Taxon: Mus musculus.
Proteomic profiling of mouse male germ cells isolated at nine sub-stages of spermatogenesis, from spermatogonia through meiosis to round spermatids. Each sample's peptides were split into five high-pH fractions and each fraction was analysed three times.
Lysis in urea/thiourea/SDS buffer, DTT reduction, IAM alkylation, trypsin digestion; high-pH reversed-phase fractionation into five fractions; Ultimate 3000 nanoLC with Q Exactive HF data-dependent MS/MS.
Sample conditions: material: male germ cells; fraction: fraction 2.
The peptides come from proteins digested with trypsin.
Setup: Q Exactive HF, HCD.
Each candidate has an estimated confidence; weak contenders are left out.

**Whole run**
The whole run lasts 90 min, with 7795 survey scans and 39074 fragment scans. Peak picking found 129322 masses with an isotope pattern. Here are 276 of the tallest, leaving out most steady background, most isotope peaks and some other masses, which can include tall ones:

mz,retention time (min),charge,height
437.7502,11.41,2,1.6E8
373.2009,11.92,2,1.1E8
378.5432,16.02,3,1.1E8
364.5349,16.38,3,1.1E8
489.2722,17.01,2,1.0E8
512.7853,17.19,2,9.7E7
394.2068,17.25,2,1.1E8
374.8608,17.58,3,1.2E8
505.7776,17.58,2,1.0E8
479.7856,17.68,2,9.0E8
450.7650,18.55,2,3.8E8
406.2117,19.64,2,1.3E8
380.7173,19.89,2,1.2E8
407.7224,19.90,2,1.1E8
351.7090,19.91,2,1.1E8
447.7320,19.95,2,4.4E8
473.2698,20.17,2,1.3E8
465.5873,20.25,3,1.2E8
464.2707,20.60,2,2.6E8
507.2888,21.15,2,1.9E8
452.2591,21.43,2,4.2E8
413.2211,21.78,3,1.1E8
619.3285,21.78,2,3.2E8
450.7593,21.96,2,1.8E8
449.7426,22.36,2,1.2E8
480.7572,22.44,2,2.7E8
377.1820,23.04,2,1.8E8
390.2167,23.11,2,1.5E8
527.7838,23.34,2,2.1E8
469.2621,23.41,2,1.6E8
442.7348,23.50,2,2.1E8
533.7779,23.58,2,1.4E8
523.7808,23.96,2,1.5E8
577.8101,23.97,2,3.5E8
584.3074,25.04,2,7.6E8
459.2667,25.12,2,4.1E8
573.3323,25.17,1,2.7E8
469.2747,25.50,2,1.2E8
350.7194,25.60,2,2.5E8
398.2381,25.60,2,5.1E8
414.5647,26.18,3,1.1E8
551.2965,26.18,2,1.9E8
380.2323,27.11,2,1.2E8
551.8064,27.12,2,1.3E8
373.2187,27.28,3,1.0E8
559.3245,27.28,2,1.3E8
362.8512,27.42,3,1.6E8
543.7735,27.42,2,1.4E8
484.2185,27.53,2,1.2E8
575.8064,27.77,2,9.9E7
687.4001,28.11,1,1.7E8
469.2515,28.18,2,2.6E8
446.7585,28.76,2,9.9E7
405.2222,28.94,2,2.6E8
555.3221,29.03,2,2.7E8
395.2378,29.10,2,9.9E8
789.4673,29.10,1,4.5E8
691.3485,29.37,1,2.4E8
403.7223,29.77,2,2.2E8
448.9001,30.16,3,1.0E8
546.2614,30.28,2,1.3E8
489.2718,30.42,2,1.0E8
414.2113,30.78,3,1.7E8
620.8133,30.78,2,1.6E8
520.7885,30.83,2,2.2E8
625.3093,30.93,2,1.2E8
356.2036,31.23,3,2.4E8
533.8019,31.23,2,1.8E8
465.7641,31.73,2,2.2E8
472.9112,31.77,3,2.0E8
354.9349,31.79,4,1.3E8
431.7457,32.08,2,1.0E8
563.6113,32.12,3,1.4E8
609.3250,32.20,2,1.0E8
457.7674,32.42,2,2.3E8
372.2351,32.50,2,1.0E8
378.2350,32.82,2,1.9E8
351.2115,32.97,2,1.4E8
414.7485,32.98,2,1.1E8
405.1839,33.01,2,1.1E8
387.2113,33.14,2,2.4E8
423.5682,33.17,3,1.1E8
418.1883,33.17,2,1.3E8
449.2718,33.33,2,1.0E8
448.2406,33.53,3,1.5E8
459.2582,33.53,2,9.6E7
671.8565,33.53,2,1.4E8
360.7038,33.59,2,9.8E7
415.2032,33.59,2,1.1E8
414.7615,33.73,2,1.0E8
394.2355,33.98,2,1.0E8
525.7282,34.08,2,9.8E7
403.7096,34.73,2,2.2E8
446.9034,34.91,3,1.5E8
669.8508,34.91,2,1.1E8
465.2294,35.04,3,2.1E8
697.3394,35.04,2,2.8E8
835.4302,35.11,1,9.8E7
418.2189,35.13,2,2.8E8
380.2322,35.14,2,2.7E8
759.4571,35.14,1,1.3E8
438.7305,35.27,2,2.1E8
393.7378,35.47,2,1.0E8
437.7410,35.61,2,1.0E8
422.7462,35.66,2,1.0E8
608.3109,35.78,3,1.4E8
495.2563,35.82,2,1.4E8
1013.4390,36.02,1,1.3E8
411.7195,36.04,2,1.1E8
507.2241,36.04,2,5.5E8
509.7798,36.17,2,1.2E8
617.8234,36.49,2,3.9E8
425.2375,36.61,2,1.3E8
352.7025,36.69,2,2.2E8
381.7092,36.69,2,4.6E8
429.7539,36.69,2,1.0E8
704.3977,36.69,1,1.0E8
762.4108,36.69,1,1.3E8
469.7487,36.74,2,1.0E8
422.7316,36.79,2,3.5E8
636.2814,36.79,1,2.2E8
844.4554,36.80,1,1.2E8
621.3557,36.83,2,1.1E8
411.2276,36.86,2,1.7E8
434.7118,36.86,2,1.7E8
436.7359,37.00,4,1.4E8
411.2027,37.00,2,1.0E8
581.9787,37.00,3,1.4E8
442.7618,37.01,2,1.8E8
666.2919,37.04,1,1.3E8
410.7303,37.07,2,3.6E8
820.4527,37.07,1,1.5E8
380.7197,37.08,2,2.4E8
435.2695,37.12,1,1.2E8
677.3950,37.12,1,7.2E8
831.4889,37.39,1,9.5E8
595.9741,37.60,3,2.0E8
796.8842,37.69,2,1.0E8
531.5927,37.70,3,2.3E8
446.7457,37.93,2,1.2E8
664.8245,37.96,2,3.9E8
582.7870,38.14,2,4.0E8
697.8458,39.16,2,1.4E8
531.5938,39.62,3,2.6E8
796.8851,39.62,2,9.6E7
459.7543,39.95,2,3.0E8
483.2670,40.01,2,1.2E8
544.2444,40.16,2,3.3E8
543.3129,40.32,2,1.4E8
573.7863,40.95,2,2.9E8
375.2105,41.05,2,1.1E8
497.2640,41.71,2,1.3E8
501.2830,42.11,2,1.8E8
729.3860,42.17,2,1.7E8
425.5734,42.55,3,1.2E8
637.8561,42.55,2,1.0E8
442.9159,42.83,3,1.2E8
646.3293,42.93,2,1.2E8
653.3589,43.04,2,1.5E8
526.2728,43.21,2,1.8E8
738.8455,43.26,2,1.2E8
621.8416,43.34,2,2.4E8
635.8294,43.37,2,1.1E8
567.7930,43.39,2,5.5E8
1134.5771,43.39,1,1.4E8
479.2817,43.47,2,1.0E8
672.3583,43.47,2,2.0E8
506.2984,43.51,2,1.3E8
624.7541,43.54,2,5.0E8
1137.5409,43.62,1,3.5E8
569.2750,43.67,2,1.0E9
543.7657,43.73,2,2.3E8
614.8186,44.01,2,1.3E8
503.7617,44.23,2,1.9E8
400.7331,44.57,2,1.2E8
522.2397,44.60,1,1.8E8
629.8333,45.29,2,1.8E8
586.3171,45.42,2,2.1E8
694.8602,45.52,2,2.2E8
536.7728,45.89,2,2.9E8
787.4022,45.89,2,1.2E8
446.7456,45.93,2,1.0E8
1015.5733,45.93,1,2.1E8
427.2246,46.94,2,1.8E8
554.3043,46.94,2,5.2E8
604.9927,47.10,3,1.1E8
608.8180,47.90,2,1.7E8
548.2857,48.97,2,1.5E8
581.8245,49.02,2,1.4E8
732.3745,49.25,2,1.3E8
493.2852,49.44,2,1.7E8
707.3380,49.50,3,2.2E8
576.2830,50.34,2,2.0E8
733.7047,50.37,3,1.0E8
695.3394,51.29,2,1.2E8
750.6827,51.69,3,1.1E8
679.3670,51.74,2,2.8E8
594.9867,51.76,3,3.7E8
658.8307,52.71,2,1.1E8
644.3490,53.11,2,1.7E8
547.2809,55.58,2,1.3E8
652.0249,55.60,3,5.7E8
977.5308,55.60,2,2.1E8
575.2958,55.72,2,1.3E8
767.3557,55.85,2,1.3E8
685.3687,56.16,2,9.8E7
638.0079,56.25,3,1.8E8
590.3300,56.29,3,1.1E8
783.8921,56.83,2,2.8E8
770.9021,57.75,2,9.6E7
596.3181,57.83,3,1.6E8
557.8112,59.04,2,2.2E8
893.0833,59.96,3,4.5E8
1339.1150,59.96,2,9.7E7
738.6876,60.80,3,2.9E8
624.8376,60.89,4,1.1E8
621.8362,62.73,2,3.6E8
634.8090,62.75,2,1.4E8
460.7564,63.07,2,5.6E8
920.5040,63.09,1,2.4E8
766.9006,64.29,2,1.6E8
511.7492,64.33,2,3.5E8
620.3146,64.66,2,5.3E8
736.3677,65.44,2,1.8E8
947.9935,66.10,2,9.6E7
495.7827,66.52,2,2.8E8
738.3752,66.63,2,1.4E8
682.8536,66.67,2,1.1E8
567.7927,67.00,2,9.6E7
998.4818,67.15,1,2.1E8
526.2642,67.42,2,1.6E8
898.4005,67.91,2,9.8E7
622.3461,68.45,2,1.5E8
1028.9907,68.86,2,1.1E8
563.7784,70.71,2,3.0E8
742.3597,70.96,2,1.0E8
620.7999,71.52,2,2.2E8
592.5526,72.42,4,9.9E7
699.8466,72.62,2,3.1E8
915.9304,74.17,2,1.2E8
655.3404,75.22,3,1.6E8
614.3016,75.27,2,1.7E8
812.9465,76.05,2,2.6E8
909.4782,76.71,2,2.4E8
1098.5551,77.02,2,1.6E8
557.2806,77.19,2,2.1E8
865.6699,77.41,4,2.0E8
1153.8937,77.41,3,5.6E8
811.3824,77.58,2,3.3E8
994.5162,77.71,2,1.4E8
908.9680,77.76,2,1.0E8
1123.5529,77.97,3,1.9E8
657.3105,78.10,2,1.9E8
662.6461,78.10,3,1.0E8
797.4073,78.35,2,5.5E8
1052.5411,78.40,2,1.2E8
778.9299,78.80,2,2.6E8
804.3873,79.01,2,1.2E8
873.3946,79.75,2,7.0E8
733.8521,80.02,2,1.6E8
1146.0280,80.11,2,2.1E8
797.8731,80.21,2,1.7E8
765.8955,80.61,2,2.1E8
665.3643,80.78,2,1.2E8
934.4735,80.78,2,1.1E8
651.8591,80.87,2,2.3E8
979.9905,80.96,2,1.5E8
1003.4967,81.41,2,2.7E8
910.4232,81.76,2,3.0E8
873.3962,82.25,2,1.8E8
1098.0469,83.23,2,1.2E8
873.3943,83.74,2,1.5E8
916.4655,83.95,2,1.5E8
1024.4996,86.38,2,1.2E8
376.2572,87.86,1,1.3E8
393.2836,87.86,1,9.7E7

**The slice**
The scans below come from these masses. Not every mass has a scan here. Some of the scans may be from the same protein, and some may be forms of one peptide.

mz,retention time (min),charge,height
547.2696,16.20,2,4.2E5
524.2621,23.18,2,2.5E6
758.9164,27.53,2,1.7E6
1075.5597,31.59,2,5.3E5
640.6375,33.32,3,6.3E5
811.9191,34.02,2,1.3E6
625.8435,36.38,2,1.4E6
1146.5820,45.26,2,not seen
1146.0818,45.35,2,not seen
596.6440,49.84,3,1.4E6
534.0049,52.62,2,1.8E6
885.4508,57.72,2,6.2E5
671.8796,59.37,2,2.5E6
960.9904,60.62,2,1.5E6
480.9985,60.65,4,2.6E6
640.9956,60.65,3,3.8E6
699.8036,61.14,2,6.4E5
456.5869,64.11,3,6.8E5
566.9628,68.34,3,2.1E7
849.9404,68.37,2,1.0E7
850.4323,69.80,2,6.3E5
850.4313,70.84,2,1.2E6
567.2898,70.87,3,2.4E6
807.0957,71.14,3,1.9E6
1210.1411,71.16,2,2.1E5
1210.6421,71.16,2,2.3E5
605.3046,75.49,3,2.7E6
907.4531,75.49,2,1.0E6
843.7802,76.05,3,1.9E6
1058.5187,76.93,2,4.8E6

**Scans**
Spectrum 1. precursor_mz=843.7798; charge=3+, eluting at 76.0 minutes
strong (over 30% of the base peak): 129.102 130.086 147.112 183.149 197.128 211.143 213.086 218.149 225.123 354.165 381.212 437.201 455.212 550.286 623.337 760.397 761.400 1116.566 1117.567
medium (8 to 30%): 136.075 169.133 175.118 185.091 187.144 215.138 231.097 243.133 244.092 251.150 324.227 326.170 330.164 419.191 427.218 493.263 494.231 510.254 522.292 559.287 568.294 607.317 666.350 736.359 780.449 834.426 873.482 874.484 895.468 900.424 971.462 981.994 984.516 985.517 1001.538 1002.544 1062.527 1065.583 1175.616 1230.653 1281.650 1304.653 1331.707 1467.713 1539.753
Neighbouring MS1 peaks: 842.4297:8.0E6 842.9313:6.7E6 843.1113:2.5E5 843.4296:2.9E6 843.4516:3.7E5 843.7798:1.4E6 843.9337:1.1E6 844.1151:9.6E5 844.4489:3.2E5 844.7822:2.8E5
Fragment assignments:
175.12	y1
780.45	y6
895.47	y7
1065.58	y9
1281.65	y11
981.99	y17^2
211.14	b2
324.23	b3
1230.65	b11-17
183.15	a2
Rank 1: LPIIEPVINEESEGIDHNIQIR at M+1
Est. probability: 90%
Alternative assignments: none

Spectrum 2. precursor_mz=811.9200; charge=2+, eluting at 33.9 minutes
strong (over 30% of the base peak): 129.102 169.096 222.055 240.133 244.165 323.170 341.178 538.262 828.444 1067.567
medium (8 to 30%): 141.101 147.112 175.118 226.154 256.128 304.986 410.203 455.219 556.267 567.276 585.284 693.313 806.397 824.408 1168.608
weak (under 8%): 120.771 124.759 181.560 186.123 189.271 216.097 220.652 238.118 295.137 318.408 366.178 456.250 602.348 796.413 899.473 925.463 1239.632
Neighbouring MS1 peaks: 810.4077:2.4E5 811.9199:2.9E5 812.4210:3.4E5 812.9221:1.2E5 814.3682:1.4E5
Fragment assignments:
147.11	y1
244.17	y2
602.35	y6
828.44	y8
899.47	y9
1067.57	y11
1168.61	y12
1239.63	y13
216.10	b3
455.22	b6
556.27	b7
129.10	y1-18
226.15	y2-18
295.14	b4-18
366.18	b5-18
538.26	b7-18
141.10	int PA-28
169.10	int PA
238.12	int ASP-18
240.13	int PAA
256.13	int ASP
341.18	int PAAT
585.28	int PESGTI
Rank 1: GASPAATPAAPESGTIPK
Est. probability: 90%
Alternative assignments: none

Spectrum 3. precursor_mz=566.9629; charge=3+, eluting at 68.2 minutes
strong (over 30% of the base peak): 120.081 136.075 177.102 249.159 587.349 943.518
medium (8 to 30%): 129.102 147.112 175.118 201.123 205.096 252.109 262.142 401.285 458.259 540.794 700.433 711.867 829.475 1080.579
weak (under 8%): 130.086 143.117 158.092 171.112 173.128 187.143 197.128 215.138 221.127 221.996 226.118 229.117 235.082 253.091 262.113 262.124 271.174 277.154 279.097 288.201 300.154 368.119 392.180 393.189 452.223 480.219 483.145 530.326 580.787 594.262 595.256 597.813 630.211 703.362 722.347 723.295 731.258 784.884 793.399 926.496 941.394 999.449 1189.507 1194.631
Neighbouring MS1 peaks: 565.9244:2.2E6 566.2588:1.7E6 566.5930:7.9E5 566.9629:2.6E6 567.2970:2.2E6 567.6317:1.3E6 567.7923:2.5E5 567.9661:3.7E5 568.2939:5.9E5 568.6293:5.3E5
Fragment assignments:
175.12	y1
288.20	y2
401.29	y3
530.33	y4
587.35	y5
700.43	y6
829.48	y7
943.52	y8
1080.58	y9
540.79	y9^2
597.81	y10^2
711.87	y12^2
793.40	y13^2
277.15	b2
392.18	b3
999.45	b8
158.09	y1-17
271.17	y2-17
926.50	y8-17
784.88	y13-17^2
249.16	a2
143.12	int IG-28
171.11	int IG
201.12	int DL-28
229.12	int DL
252.11	int NH
279.10	int YD
300.15	int EIG
480.22	int DLNH
136.08	imm Y
Rank 1: LYDLNHNEIGELIR
Est. probability: 99%
Alternative assignments: none

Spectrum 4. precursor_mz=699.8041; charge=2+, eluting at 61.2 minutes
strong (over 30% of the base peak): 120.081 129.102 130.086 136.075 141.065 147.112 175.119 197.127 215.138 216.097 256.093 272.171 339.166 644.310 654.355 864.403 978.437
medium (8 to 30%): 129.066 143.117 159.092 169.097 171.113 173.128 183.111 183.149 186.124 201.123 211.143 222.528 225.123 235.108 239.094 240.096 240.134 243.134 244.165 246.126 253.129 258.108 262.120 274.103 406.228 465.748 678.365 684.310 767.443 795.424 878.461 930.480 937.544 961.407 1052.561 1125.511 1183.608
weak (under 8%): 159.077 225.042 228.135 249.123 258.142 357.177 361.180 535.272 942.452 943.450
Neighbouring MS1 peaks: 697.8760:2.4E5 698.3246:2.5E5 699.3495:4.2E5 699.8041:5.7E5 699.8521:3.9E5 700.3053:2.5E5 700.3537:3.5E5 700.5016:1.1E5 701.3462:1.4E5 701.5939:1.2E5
Fragment assignments:
175.12	y1
361.18	y3
644.31	y5
864.40	y7
978.44	y8
1125.51	y9
159.08	b2
274.10	b3
684.31	y6-17
961.41	y8-17
141.07	b2-18
256.09	b3-18
120.08	imm F
136.08	imm Y
159.09	imm W
Rank 1: GTDFNYGPWADR
Est. probability: 99%
Alternative assignments: none
Probably mixed in: ELNVM(ox)FIETSAK (2+), giving y1 147.11, b2 243.13, b3 357.18, y4 406.23, y5 535.27, y7 795.42

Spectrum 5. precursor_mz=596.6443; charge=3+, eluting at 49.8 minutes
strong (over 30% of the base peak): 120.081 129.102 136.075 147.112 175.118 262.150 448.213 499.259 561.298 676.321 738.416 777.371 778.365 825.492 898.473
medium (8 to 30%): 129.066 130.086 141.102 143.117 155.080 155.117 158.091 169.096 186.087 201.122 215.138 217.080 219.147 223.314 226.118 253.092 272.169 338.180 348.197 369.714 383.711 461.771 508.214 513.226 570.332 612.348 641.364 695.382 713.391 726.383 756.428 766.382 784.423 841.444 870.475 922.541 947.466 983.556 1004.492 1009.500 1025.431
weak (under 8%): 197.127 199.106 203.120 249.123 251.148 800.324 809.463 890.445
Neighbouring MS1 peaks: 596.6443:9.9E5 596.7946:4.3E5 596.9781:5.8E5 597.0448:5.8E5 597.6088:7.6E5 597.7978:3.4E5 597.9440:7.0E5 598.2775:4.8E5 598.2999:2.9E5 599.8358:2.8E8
Fragment assignments:
175.12	y1
448.21	y4
561.30	y5
676.32	y6
777.37	y7
890.45	y8
947.47	y9
1004.49	y10
499.26	b4
612.35	b5
713.39	b6
784.42	b7
841.44	b8
898.47	b9
158.09	y1-17
120.08	b2-17^2
695.38	b6-18
348.20	b6-18^2
383.71	b7-18^2
756.43	a7
870.48	a9
129.07	int AG
186.09	int AGG
197.13	int LT-18
215.14	int LT
217.08	int TD
Rank 1: RVQDLTAGGITDIGSER
Est. probability: 99%
Alternative assignments: none

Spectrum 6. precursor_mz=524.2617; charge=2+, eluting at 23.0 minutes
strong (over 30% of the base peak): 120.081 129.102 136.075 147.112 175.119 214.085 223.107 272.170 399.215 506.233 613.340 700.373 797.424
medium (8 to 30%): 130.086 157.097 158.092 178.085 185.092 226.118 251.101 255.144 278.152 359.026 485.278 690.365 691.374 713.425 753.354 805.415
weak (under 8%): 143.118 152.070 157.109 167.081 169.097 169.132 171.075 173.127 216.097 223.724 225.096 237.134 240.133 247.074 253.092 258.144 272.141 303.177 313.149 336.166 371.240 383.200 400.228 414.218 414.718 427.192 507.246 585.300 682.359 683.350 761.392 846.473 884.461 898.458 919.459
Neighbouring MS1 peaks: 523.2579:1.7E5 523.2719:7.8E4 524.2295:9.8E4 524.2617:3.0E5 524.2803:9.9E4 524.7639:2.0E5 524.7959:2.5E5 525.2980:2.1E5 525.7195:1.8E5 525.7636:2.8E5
Fragment assignments:
175.12	y1
272.17	y2
371.24	y3
485.28	y4
613.34	y5
700.37	y6
797.42	y7
399.22	y7^2
884.46	y8
251.10	b2
157.11	y1-18
158.09	y1-17
255.14	y2-17
682.36	y6-18
683.35	y6-17
223.11	a2
157.10	int SP-28
167.08	int SP-18
185.09	int SP
216.10	int SQ
313.15	int PSQ
427.19	int PSQN
136.08	imm Y
Rank 1: YSPSQNVPR
Est. probability: 99%
Alternative assignments: none

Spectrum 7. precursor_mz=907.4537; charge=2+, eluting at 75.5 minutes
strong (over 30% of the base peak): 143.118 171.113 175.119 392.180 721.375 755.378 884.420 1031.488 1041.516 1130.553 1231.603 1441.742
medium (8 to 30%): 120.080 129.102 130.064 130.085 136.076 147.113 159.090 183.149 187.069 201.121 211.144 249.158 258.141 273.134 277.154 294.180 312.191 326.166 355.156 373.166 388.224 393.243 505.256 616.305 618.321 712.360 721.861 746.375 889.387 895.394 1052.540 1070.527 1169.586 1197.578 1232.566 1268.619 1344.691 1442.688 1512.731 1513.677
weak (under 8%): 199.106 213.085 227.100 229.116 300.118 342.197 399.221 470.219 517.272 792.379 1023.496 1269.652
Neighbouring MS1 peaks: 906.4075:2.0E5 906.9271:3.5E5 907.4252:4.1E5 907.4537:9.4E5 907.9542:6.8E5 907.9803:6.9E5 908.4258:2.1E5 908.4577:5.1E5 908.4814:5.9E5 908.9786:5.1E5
Fragment assignments:
175.12	y1
517.27	y5
618.32	y6
755.38	y7
884.42	y8
1031.49	y9
1130.55	y10
1231.60	y11
616.31	y11^2
1344.69	y12
1441.74	y13
721.38	y13^2
171.11	b2
258.14	b3
470.22	b5
1041.52	b10-18
143.12	a2
183.15	int PL-28
211.14	int PL
213.09	int DP
294.18	int PLT-18
300.12	int SDP
312.19	int PLT
120.08	imm F
Rank 1: GISDPLTVFEHTEAAAR
Est. probability: 99%
Alternative assignments: none

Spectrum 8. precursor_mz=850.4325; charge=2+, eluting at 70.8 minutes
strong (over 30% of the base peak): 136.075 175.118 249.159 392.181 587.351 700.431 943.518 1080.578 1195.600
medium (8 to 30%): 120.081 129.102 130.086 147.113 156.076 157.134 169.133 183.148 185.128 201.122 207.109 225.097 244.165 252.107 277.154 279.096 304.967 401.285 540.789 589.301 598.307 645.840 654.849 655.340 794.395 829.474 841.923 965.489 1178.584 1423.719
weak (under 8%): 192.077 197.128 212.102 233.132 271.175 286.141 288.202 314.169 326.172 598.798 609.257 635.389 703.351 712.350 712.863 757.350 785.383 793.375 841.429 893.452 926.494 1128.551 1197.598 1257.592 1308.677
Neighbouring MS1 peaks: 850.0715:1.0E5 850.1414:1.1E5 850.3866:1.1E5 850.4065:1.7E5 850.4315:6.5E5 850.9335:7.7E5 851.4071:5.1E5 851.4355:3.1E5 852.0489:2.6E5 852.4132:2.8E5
Against scan 3, the neutral mass is about 0.98 Da heavier. Shared peaks include scan 3's y2, y3, y5, y6, y7, y8, y9 and y9^2. Shifted by that mass, divided by the ion's charge: that scan's y10^2 to 598.31, y12^2 to 712.35.
Fragment assignments:
175.12	y1
288.20	y2
401.29	y3
587.35	y5
700.43	y6
829.47	y7
943.52	y8
1080.58	y9
540.79	y9^2
1195.60	y10
598.31	y10^2
1308.68	y11
654.85	y11^2
1423.72	y12
712.35	y12^2
277.15	b2
392.18	b3
757.35	b6
271.18	y2-17
926.49	y8-17
1178.58	y10-17
589.30	y10-18^2
645.84	y11-18^2
703.35	y12-18^2
785.38	y13-17^2
249.16	a2
841.43	precursor-18^2
841.92	precursor-17^2
252.11	int HN
279.10	int YD
136.08	imm Y
Rank 1: LYDLN(deam)HNEIGELIR
Est. probability: 99%
Alternative assignments: none

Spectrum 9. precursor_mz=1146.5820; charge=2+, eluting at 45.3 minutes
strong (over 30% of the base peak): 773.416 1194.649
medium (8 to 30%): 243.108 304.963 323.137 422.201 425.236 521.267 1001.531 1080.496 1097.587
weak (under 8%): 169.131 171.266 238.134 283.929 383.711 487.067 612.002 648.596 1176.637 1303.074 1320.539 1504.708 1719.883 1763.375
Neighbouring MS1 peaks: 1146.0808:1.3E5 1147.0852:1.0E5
Fragment assignments:
773.42	y7
1097.59	y11
1194.65	y12
243.11	b2
1176.64	y12-18
323.14	b3-17
422.20	b4-17
521.27	b5-17
1080.50	b10-17
Rank 1: QNPVVEQSSQPPGGLPSNQLSK at M+1
Est. probability: 60%
Alternative assignments: none

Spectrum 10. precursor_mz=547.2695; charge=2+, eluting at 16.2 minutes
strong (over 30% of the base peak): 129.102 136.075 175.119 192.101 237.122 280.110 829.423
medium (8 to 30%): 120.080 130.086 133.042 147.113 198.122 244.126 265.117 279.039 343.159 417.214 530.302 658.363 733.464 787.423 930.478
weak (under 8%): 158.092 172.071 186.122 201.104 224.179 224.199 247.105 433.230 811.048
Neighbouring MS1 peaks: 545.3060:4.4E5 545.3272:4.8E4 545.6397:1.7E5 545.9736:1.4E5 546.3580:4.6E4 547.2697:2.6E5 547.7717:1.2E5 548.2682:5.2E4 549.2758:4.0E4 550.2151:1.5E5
Fragment assignments:
175.12	y1
417.21	y3
530.30	y4
658.36	y5
829.42	y7
930.48	y8
265.12	b2
158.09	y1-17
247.11	b2-18
237.12	a2
172.07	int GN
136.08	imm Y
Rank 1: YTGNQIQNR
Est. probability: 99%
Alternative assignments: none

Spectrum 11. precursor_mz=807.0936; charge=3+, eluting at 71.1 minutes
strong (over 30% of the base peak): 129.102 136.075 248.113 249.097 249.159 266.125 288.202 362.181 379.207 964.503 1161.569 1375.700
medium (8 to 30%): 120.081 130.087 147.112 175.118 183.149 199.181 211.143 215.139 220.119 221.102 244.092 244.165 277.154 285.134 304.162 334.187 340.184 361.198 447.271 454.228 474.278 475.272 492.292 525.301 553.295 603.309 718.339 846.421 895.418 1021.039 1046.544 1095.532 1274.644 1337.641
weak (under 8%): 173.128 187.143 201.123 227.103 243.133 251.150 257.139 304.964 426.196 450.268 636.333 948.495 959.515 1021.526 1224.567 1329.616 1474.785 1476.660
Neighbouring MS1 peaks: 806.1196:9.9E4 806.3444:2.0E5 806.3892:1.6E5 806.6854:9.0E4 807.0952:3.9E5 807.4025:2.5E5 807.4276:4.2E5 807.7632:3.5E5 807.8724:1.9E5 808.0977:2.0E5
Fragment assignments:
175.12	y1
288.20	y2
603.31	y5
718.34	y6
846.42	y7
959.52	y8
1046.54	y9
1161.57	y10
1274.64	y11
1375.70	y12
1474.79	y13
964.50	y17^2
1021.04	y18^2
266.13	b2
379.21	b3
492.29	b4
248.11	b2-18
249.10	b2-17
361.20	b3-18
362.18	b3-17
474.28	b4-18
475.27	b4-17
173.13	int VT-28
183.15	int IP-28
187.14	int TI-28
201.12	int VT
211.14	int IP
215.14	int TI
243.13	int LE
244.09	int EN
251.15	int HI
340.18	int PLE
454.23	int PLEN
553.30	int PLENV
Rank 1: QHIIPLENVTIDSIKDEGELR
Est. probability: 99%
Alternative assignments: none

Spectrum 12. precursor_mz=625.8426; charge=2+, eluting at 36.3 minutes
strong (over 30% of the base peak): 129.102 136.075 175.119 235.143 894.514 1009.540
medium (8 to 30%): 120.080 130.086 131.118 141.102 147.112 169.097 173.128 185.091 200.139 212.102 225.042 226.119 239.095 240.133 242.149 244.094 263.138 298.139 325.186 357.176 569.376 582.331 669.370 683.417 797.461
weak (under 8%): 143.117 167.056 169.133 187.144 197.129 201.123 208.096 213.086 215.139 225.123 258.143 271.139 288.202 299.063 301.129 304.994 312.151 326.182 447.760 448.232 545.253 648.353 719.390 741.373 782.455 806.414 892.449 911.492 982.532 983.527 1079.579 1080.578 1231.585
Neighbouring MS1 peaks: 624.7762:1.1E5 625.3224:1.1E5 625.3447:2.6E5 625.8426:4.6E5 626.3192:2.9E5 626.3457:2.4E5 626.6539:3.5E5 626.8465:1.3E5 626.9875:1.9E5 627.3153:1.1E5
Fragment assignments:
175.12	y1
288.20	y2
569.38	y5
683.42	y6
797.46	y7
894.51	y8
447.76	y8^2
1009.54	y9
242.15	b2
357.18	b3
225.12	b2-17
Rank 1: LQDPNNPAIIR
Est. probability: 99%
Alternative assignments: none

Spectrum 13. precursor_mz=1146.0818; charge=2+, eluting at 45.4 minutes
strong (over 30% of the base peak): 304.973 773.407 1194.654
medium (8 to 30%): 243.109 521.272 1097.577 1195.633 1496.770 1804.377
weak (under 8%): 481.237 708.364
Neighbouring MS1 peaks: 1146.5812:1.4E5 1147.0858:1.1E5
Fragment assignments:
773.41	y7
1097.58	y11
1194.65	y12
1496.77	y15
243.11	b2
521.27	b5-17
Rank 1: QNPVVEQSSQPPGGLPSNQLSK
Est. probability: 60%
Alternative assignments: none

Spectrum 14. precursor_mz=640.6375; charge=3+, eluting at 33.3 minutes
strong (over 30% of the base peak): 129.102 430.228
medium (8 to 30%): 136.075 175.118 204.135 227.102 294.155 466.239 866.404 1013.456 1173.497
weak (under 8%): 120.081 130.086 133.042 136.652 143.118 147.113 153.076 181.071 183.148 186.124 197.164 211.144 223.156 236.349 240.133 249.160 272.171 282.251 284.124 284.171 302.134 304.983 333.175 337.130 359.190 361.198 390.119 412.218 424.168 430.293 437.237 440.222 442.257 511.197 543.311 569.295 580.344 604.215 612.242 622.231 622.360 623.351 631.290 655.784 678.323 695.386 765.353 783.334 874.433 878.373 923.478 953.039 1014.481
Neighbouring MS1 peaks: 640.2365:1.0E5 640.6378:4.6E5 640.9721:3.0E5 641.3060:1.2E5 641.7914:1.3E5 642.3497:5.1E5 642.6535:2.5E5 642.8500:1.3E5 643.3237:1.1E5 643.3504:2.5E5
Fragment assignments:
175.12	y1
466.24	y3
678.32	y5
765.35	y6
866.40	y7
1013.46	y8
1173.50	y9
655.78	y10^2
442.26	b4
120.08	imm F
133.04	imm C(cam)
136.08	imm Y
Rank 1: KLAEPAHC(cam)FTSPDYQR
Est. probability: 99%
Alternative assignments: none

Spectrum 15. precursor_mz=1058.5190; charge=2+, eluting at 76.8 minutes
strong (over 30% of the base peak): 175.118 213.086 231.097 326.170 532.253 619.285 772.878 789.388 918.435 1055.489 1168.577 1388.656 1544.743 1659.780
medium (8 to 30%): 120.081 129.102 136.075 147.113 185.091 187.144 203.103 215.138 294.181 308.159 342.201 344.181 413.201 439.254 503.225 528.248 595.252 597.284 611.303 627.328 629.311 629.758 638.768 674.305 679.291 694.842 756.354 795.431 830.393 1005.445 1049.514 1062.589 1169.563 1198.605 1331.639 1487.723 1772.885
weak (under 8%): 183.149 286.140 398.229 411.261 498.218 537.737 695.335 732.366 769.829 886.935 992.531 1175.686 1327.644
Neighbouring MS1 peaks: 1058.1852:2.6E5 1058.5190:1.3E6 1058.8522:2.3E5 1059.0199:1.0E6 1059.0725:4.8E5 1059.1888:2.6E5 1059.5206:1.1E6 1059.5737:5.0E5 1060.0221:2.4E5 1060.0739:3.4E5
Fragment assignments:
175.12	y1
532.25	y4
619.29	y5
732.37	y6
789.39	y7
918.44	y8
1055.49	y9
528.25	y9^2
1168.58	y10
1331.64	y11
1388.66	y12
694.84	y12^2
1487.72	y13
1544.74	y14
772.88	y14^2
1659.78	y15
830.39	y15^2
886.94	y16^2
231.10	b2
344.18	b3
629.31	b6
1198.61	b11
1327.64	b12
213.09	b2-18
326.17	b3-18
439.25	b4-18
611.30	b6-18
203.10	a2
1049.51	precursor-18^2
185.09	int SP
187.14	int TL-28
215.14	int TL
286.14	int LN(deam)G
342.20	int LLN(deam)
136.08	imm Y
Rank 1: ETLLN(deam)GVGYLHEGLSPMER
Est. probability: 99%
Alternative assignments: none

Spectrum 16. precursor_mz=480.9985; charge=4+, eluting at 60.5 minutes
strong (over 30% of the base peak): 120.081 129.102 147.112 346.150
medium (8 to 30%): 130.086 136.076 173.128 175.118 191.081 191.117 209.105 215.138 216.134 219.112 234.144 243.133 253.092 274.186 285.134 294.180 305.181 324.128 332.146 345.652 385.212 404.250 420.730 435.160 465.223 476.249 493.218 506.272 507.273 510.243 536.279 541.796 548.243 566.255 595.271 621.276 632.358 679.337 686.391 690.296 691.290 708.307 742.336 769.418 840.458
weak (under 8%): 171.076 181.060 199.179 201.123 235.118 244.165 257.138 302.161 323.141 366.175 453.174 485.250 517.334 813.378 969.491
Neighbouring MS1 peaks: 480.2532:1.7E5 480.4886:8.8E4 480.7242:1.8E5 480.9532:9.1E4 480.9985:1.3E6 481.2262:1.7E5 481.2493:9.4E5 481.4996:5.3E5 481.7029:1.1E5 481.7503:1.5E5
Fragment assignments:
147.11	y1
234.14	y2
305.18	y3
404.25	y4
517.33	y5
632.36	y6
769.42	y7
385.21	y7^2
840.46	y8
420.73	y8^2
969.49	y9
485.25	y9^2
541.80	y10^2
129.10	y1-18
130.09	y1-17
216.13	y2-18
476.25	y9-18^2
346.15	b3-18
493.22	b4-18
621.28	b5-18
708.31	b6-18
173.13	int SL-28
201.12	int SL
215.14	int LE-28
235.12	int PH
243.13	int LE
253.09	int HD
257.14	int HF-28
285.13	int HF
324.13	int AHD
366.18	int HDI
453.17	int EAHD
510.24	int PHFQ
120.08	imm F
Rank 1: EPHFQSLLEAHDIVASK
Est. probability: 99%
Alternative assignments: none

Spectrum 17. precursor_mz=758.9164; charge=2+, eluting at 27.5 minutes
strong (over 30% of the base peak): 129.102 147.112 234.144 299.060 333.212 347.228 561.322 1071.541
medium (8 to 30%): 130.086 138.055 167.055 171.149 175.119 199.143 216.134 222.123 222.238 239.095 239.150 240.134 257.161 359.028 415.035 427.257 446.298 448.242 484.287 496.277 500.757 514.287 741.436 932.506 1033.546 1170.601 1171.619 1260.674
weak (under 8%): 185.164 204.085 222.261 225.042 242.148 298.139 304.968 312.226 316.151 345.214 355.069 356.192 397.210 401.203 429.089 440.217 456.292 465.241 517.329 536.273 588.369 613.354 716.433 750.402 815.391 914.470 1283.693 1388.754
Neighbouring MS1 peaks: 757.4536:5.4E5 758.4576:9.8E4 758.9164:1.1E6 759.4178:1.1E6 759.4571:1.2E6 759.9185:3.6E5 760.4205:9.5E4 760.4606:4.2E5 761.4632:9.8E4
Fragment assignments:
147.11	y1
234.14	y2
347.23	y3
446.30	y4
517.33	y5
588.37	y6
716.43	y7
932.51	y9
1033.55	y10
1260.67	y13
1388.75	y14
257.16	b2
484.29	b5
401.20	b8^2
465.24	b9^2
500.76	b10^2
1071.54	b11
536.27	b11^2
1170.60	b12
1283.69	b13
129.10	y1-18
130.09	y1-17
216.13	y2-18
239.15	b2-18
240.13	b2-17
456.29	a5
750.40	precursor-17^2
242.15	int AAV
356.19	int QGGI
Rank 1: KQGGITSEQAAVISK
Est. probability: 99%
Alternative assignments: none

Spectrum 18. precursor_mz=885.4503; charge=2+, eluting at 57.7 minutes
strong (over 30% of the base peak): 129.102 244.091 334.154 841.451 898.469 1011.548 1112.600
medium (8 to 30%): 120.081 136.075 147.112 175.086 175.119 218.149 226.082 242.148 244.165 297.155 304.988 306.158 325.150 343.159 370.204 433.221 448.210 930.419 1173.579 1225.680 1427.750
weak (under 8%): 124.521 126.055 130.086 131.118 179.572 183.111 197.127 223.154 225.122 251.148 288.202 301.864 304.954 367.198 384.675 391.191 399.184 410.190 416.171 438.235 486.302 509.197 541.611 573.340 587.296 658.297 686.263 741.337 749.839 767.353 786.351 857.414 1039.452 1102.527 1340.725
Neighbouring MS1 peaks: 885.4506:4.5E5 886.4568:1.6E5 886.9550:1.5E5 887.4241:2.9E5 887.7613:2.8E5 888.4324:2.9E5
Fragment assignments:
175.12	y1
486.30	y4
573.34	y5
841.45	y8
898.47	y9
1011.55	y10
1112.60	y11
1225.68	y12
1340.73	y13
1427.75	y14
244.09	b2
343.16	b3
658.30	b6
226.08	b2-18
325.15	b3-18
741.34	b7-18
Rank 1: ENVSDLTLGPGNSPITR
Est. probability: 99%
Alternative assignments: none

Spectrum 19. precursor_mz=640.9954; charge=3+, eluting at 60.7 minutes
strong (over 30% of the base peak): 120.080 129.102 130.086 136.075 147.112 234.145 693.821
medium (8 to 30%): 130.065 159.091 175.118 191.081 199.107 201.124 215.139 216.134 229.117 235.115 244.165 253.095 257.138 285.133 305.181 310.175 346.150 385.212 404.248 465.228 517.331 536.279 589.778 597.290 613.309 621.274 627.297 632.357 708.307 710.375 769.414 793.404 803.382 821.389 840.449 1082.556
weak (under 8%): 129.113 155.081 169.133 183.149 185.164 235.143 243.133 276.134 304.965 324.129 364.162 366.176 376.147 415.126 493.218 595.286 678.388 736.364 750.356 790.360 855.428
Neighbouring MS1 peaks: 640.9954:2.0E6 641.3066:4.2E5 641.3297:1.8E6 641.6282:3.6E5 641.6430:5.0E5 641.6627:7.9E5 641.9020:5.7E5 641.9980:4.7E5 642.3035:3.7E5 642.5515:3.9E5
Same neutral mass as scan 16, in a different charge state and at about the same time. Recurring here: scan 16's y2, y3, y4, y5, y6, y7, y7^2 and y8.
Fragment assignments:
147.11	y1
234.15	y2
305.18	y3
404.25	y4
517.33	y5
632.36	y6
769.41	y7
385.21	y7^2
840.45	y8
364.16	b3
129.10	y1-18
130.09	y1-17
216.13	y2-18
346.15	b3-18
493.22	b4-18
621.27	b5-18
708.31	b6-18
821.39	b7-18
693.82	b12-18^2
750.36	b13-18^2
199.11	a2
201.12	int SL
215.14	int LE-28
229.12	int DI
243.13	int LE
257.14	int HF-28
276.13	int FQ
285.13	int HF
324.13	int AHD
366.18	int HDI
120.08	imm F
Rank 1: EPHFQSLLEAHDIVASK
Est. probability: 99%
Alternative assignments: none

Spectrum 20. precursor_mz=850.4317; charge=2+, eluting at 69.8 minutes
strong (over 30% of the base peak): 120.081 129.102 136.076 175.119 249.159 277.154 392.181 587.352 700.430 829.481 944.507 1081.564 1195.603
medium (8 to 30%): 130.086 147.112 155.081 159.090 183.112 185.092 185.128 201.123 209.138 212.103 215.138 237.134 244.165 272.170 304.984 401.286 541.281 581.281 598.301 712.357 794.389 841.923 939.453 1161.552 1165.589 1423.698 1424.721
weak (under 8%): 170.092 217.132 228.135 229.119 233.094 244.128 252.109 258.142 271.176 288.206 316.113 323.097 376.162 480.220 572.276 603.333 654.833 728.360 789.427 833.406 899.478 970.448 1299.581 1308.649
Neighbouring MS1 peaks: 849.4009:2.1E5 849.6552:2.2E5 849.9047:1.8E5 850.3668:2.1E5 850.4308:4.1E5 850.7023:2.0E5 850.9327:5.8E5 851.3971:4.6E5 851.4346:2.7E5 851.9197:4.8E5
The same precursor as scan 8. A modification may sit on another residue here, which would move the fragments between the two sites. The peaks in common include scan 8's y3, y5, y6, y7, y10, y10^2, y12 and y12^2.
Fragment assignments:
175.12	y1
288.21	y2
401.29	y3
587.35	y5
700.43	y6
829.48	y7
944.51	y8
1081.56	y9
541.28	y9^2
1195.60	y10
598.30	y10^2
1423.70	y12
712.36	y12^2
277.15	b2
392.18	b3
1299.58	b11
271.18	y2-17
249.16	a2
841.92	precursor-17^2
201.12	int DL-28
228.14	int LN
229.12	int DL
252.11	int NH
480.22	int DLNH
136.08	imm Y
Rank 1: LYDLNHN(deam)EIGELIR
Est. probability: 99%
Alternative assignments: none

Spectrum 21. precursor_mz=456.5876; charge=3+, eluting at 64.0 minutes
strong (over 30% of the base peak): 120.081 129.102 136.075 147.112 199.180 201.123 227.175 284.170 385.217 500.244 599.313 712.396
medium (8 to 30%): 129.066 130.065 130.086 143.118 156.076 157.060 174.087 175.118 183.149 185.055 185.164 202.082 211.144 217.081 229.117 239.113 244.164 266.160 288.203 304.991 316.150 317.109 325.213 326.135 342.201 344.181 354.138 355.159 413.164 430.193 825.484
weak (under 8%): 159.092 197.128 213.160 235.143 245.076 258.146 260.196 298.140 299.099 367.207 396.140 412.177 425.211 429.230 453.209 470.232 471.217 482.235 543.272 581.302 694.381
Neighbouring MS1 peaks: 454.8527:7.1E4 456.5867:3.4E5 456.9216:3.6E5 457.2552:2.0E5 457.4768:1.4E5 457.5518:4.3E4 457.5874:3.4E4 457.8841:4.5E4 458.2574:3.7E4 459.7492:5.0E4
Fragment assignments:
147.11	y1
284.17	y2
385.22	y3
500.24	y4
599.31	y5
712.40	y6
825.48	y7
202.08	b2
317.11	b3
430.19	b4
543.27	b5
129.10	y1-18
130.09	y1-17
266.16	y2-18
367.21	y3-18
482.24	y4-18
581.30	y5-18
694.38	y6-18
185.06	b2-17
299.10	b3-18
412.18	b4-18
413.16	b4-17
174.09	a2
298.14	int SDL-18
316.15	int SDL
342.20	int DLL
354.14	int DTH
429.23	int SDLL
453.21	int VDTH
Rank 1: NSDLLLLVDTHK
Est. probability: 99%
Alternative assignments: none

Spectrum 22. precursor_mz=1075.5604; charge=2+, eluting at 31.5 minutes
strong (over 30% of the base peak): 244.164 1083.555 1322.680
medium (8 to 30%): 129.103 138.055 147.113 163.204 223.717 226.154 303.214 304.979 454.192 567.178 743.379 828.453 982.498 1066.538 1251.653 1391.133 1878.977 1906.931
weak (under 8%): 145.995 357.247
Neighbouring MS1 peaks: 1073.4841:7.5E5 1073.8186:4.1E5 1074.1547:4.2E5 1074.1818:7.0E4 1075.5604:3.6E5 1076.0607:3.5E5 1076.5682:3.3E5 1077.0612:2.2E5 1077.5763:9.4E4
Against scan 2, the neutral mass is about 527.28 Da heavier. The peaks in common include that scan's y1, y2 and y8. Moved by the same mass: scan 2's b3 to 743.38 (b9 here), b6 to 982.50 (b12 here), b7 to 1083.56 (b13 here).
Fragment assignments:
147.11	y1
244.16	y2
357.25	y3
828.45	y8
743.38	b9
982.50	b12
1083.56	b13
1251.65	b15
1322.68	b16
1906.93	b22
129.10	y1-18
226.15	y2-18
1878.98	a22
1066.54	precursor-18^2
Rank 1: RAASAAGASPAATPAAPESGTIPK
Est. probability: 90%
Alternative assignments: none

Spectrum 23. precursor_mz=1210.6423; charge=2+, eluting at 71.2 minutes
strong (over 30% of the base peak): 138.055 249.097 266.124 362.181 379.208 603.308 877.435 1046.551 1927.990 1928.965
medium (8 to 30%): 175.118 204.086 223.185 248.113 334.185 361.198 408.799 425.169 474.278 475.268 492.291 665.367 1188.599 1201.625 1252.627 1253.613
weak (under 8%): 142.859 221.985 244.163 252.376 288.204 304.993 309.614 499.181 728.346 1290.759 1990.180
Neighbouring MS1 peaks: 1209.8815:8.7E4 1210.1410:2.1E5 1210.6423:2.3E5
Fragment assignments:
175.12	y1
288.20	y2
603.31	y5
1046.55	y9
1927.99	y17
266.12	b2
379.21	b3
492.29	b4
248.11	b2-18
249.10	b2-17
361.20	b3-18
362.18	b3-17
474.28	b4-18
475.27	b4-17
1201.63	precursor-17^2
Rank 1: QHIIPLENVTIDSIKDEGELR at M+1
Est. probability: 90%
Alternative assignments: none

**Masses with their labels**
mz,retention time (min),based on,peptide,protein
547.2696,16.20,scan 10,YTGNQIQNR,Trim24
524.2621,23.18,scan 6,YSPSQNVPR,Trim24
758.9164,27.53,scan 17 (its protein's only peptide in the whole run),KQGGITSEQAAVISK,Commd1 (rests on one peptide)
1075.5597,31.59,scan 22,RAASAAGASPAATPAAPESGTIPK,Agps
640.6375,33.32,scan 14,KLAEPAHC(cam)FTSPDYQR,Sde2
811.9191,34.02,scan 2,GASPAATPAAPESGTIPK,Agps
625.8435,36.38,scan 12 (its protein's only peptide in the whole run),LQDPNNPAIIR,Rrn3 (rests on one peptide)
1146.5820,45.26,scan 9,QNPVVEQSSQPPGGLPSNQLSK at M+1 (uncertain),"Trim24, if the peptide is right"
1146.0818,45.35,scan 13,QNPVVEQSSQPPGGLPSNQLSK (uncertain),"Trim24, if the peptide is right"
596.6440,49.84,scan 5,RVQDLTAGGITDIGSER,Txlna
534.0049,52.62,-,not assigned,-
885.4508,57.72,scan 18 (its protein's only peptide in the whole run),ENVSDLTLGPGNSPITR,Ammecr1l (rests on one peptide)
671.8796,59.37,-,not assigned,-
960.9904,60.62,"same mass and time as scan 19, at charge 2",EPHFQSLLEAHDIVASK,Pals2
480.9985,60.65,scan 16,EPHFQSLLEAHDIVASK,Pals2
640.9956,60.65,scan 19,EPHFQSLLEAHDIVASK,Pals2
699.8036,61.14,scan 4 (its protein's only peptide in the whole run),GTDFNYGPWADR,Bltp1 (rests on one peptide)
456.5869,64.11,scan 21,NSDLLLLVDTHK,Golm2
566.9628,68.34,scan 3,LYDLNHNEIGELIR,Snrnp200
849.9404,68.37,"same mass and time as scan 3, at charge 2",LYDLNHNEIGELIR,Snrnp200
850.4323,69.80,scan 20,LYDLNHN(deam)EIGELIR,Snrnp200
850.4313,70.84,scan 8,LYDLN(deam)HNEIGELIR,Snrnp200
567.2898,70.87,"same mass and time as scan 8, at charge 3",LYDLN(deam)HNEIGELIR,Snrnp200
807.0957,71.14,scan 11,QHIIPLENVTIDSIKDEGELR,Plekhf2
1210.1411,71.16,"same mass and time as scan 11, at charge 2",QHIIPLENVTIDSIKDEGELR,Plekhf2
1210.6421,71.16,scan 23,QHIIPLENVTIDSIKDEGELR at M+1,Plekhf2
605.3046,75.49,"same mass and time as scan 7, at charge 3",GISDPLTVFEHTEAAAR,Agps
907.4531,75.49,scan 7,GISDPLTVFEHTEAAAR,Agps
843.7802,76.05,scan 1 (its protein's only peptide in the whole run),LPIIEPVINEESEGIDHNIQIR at M+1,Nsmce4a (rests on one peptide)
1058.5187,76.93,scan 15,ETLLN(deam)GVGYLHEGLSPMER,Snrnp200

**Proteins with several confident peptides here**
- Scans 2, 7 and 22: 3 peptides of Alkyldihydroxyacetonephosphate synthase, peroxisomal (Agps, Q8C0I1). These scans cover residues 49-72 and 574-590 of its 645 residues.
- Scans 3, 8, 15 and 20: 2 peptides of U5 small nuclear ribonucleoprotein 200 kDa helicase (Snrnp200, Q6P4T2). These scans cover residues 1153-1166 and 1611-1629 of its 2136 residues.
- Scans 6 and 10: 2 peptides of Transcription intermediary factor 1-alpha (Trim24, Q64127). These scans cover residues 286-294 and 540-548 of its 1051 residues. Scans 9 and 13 may belong here too.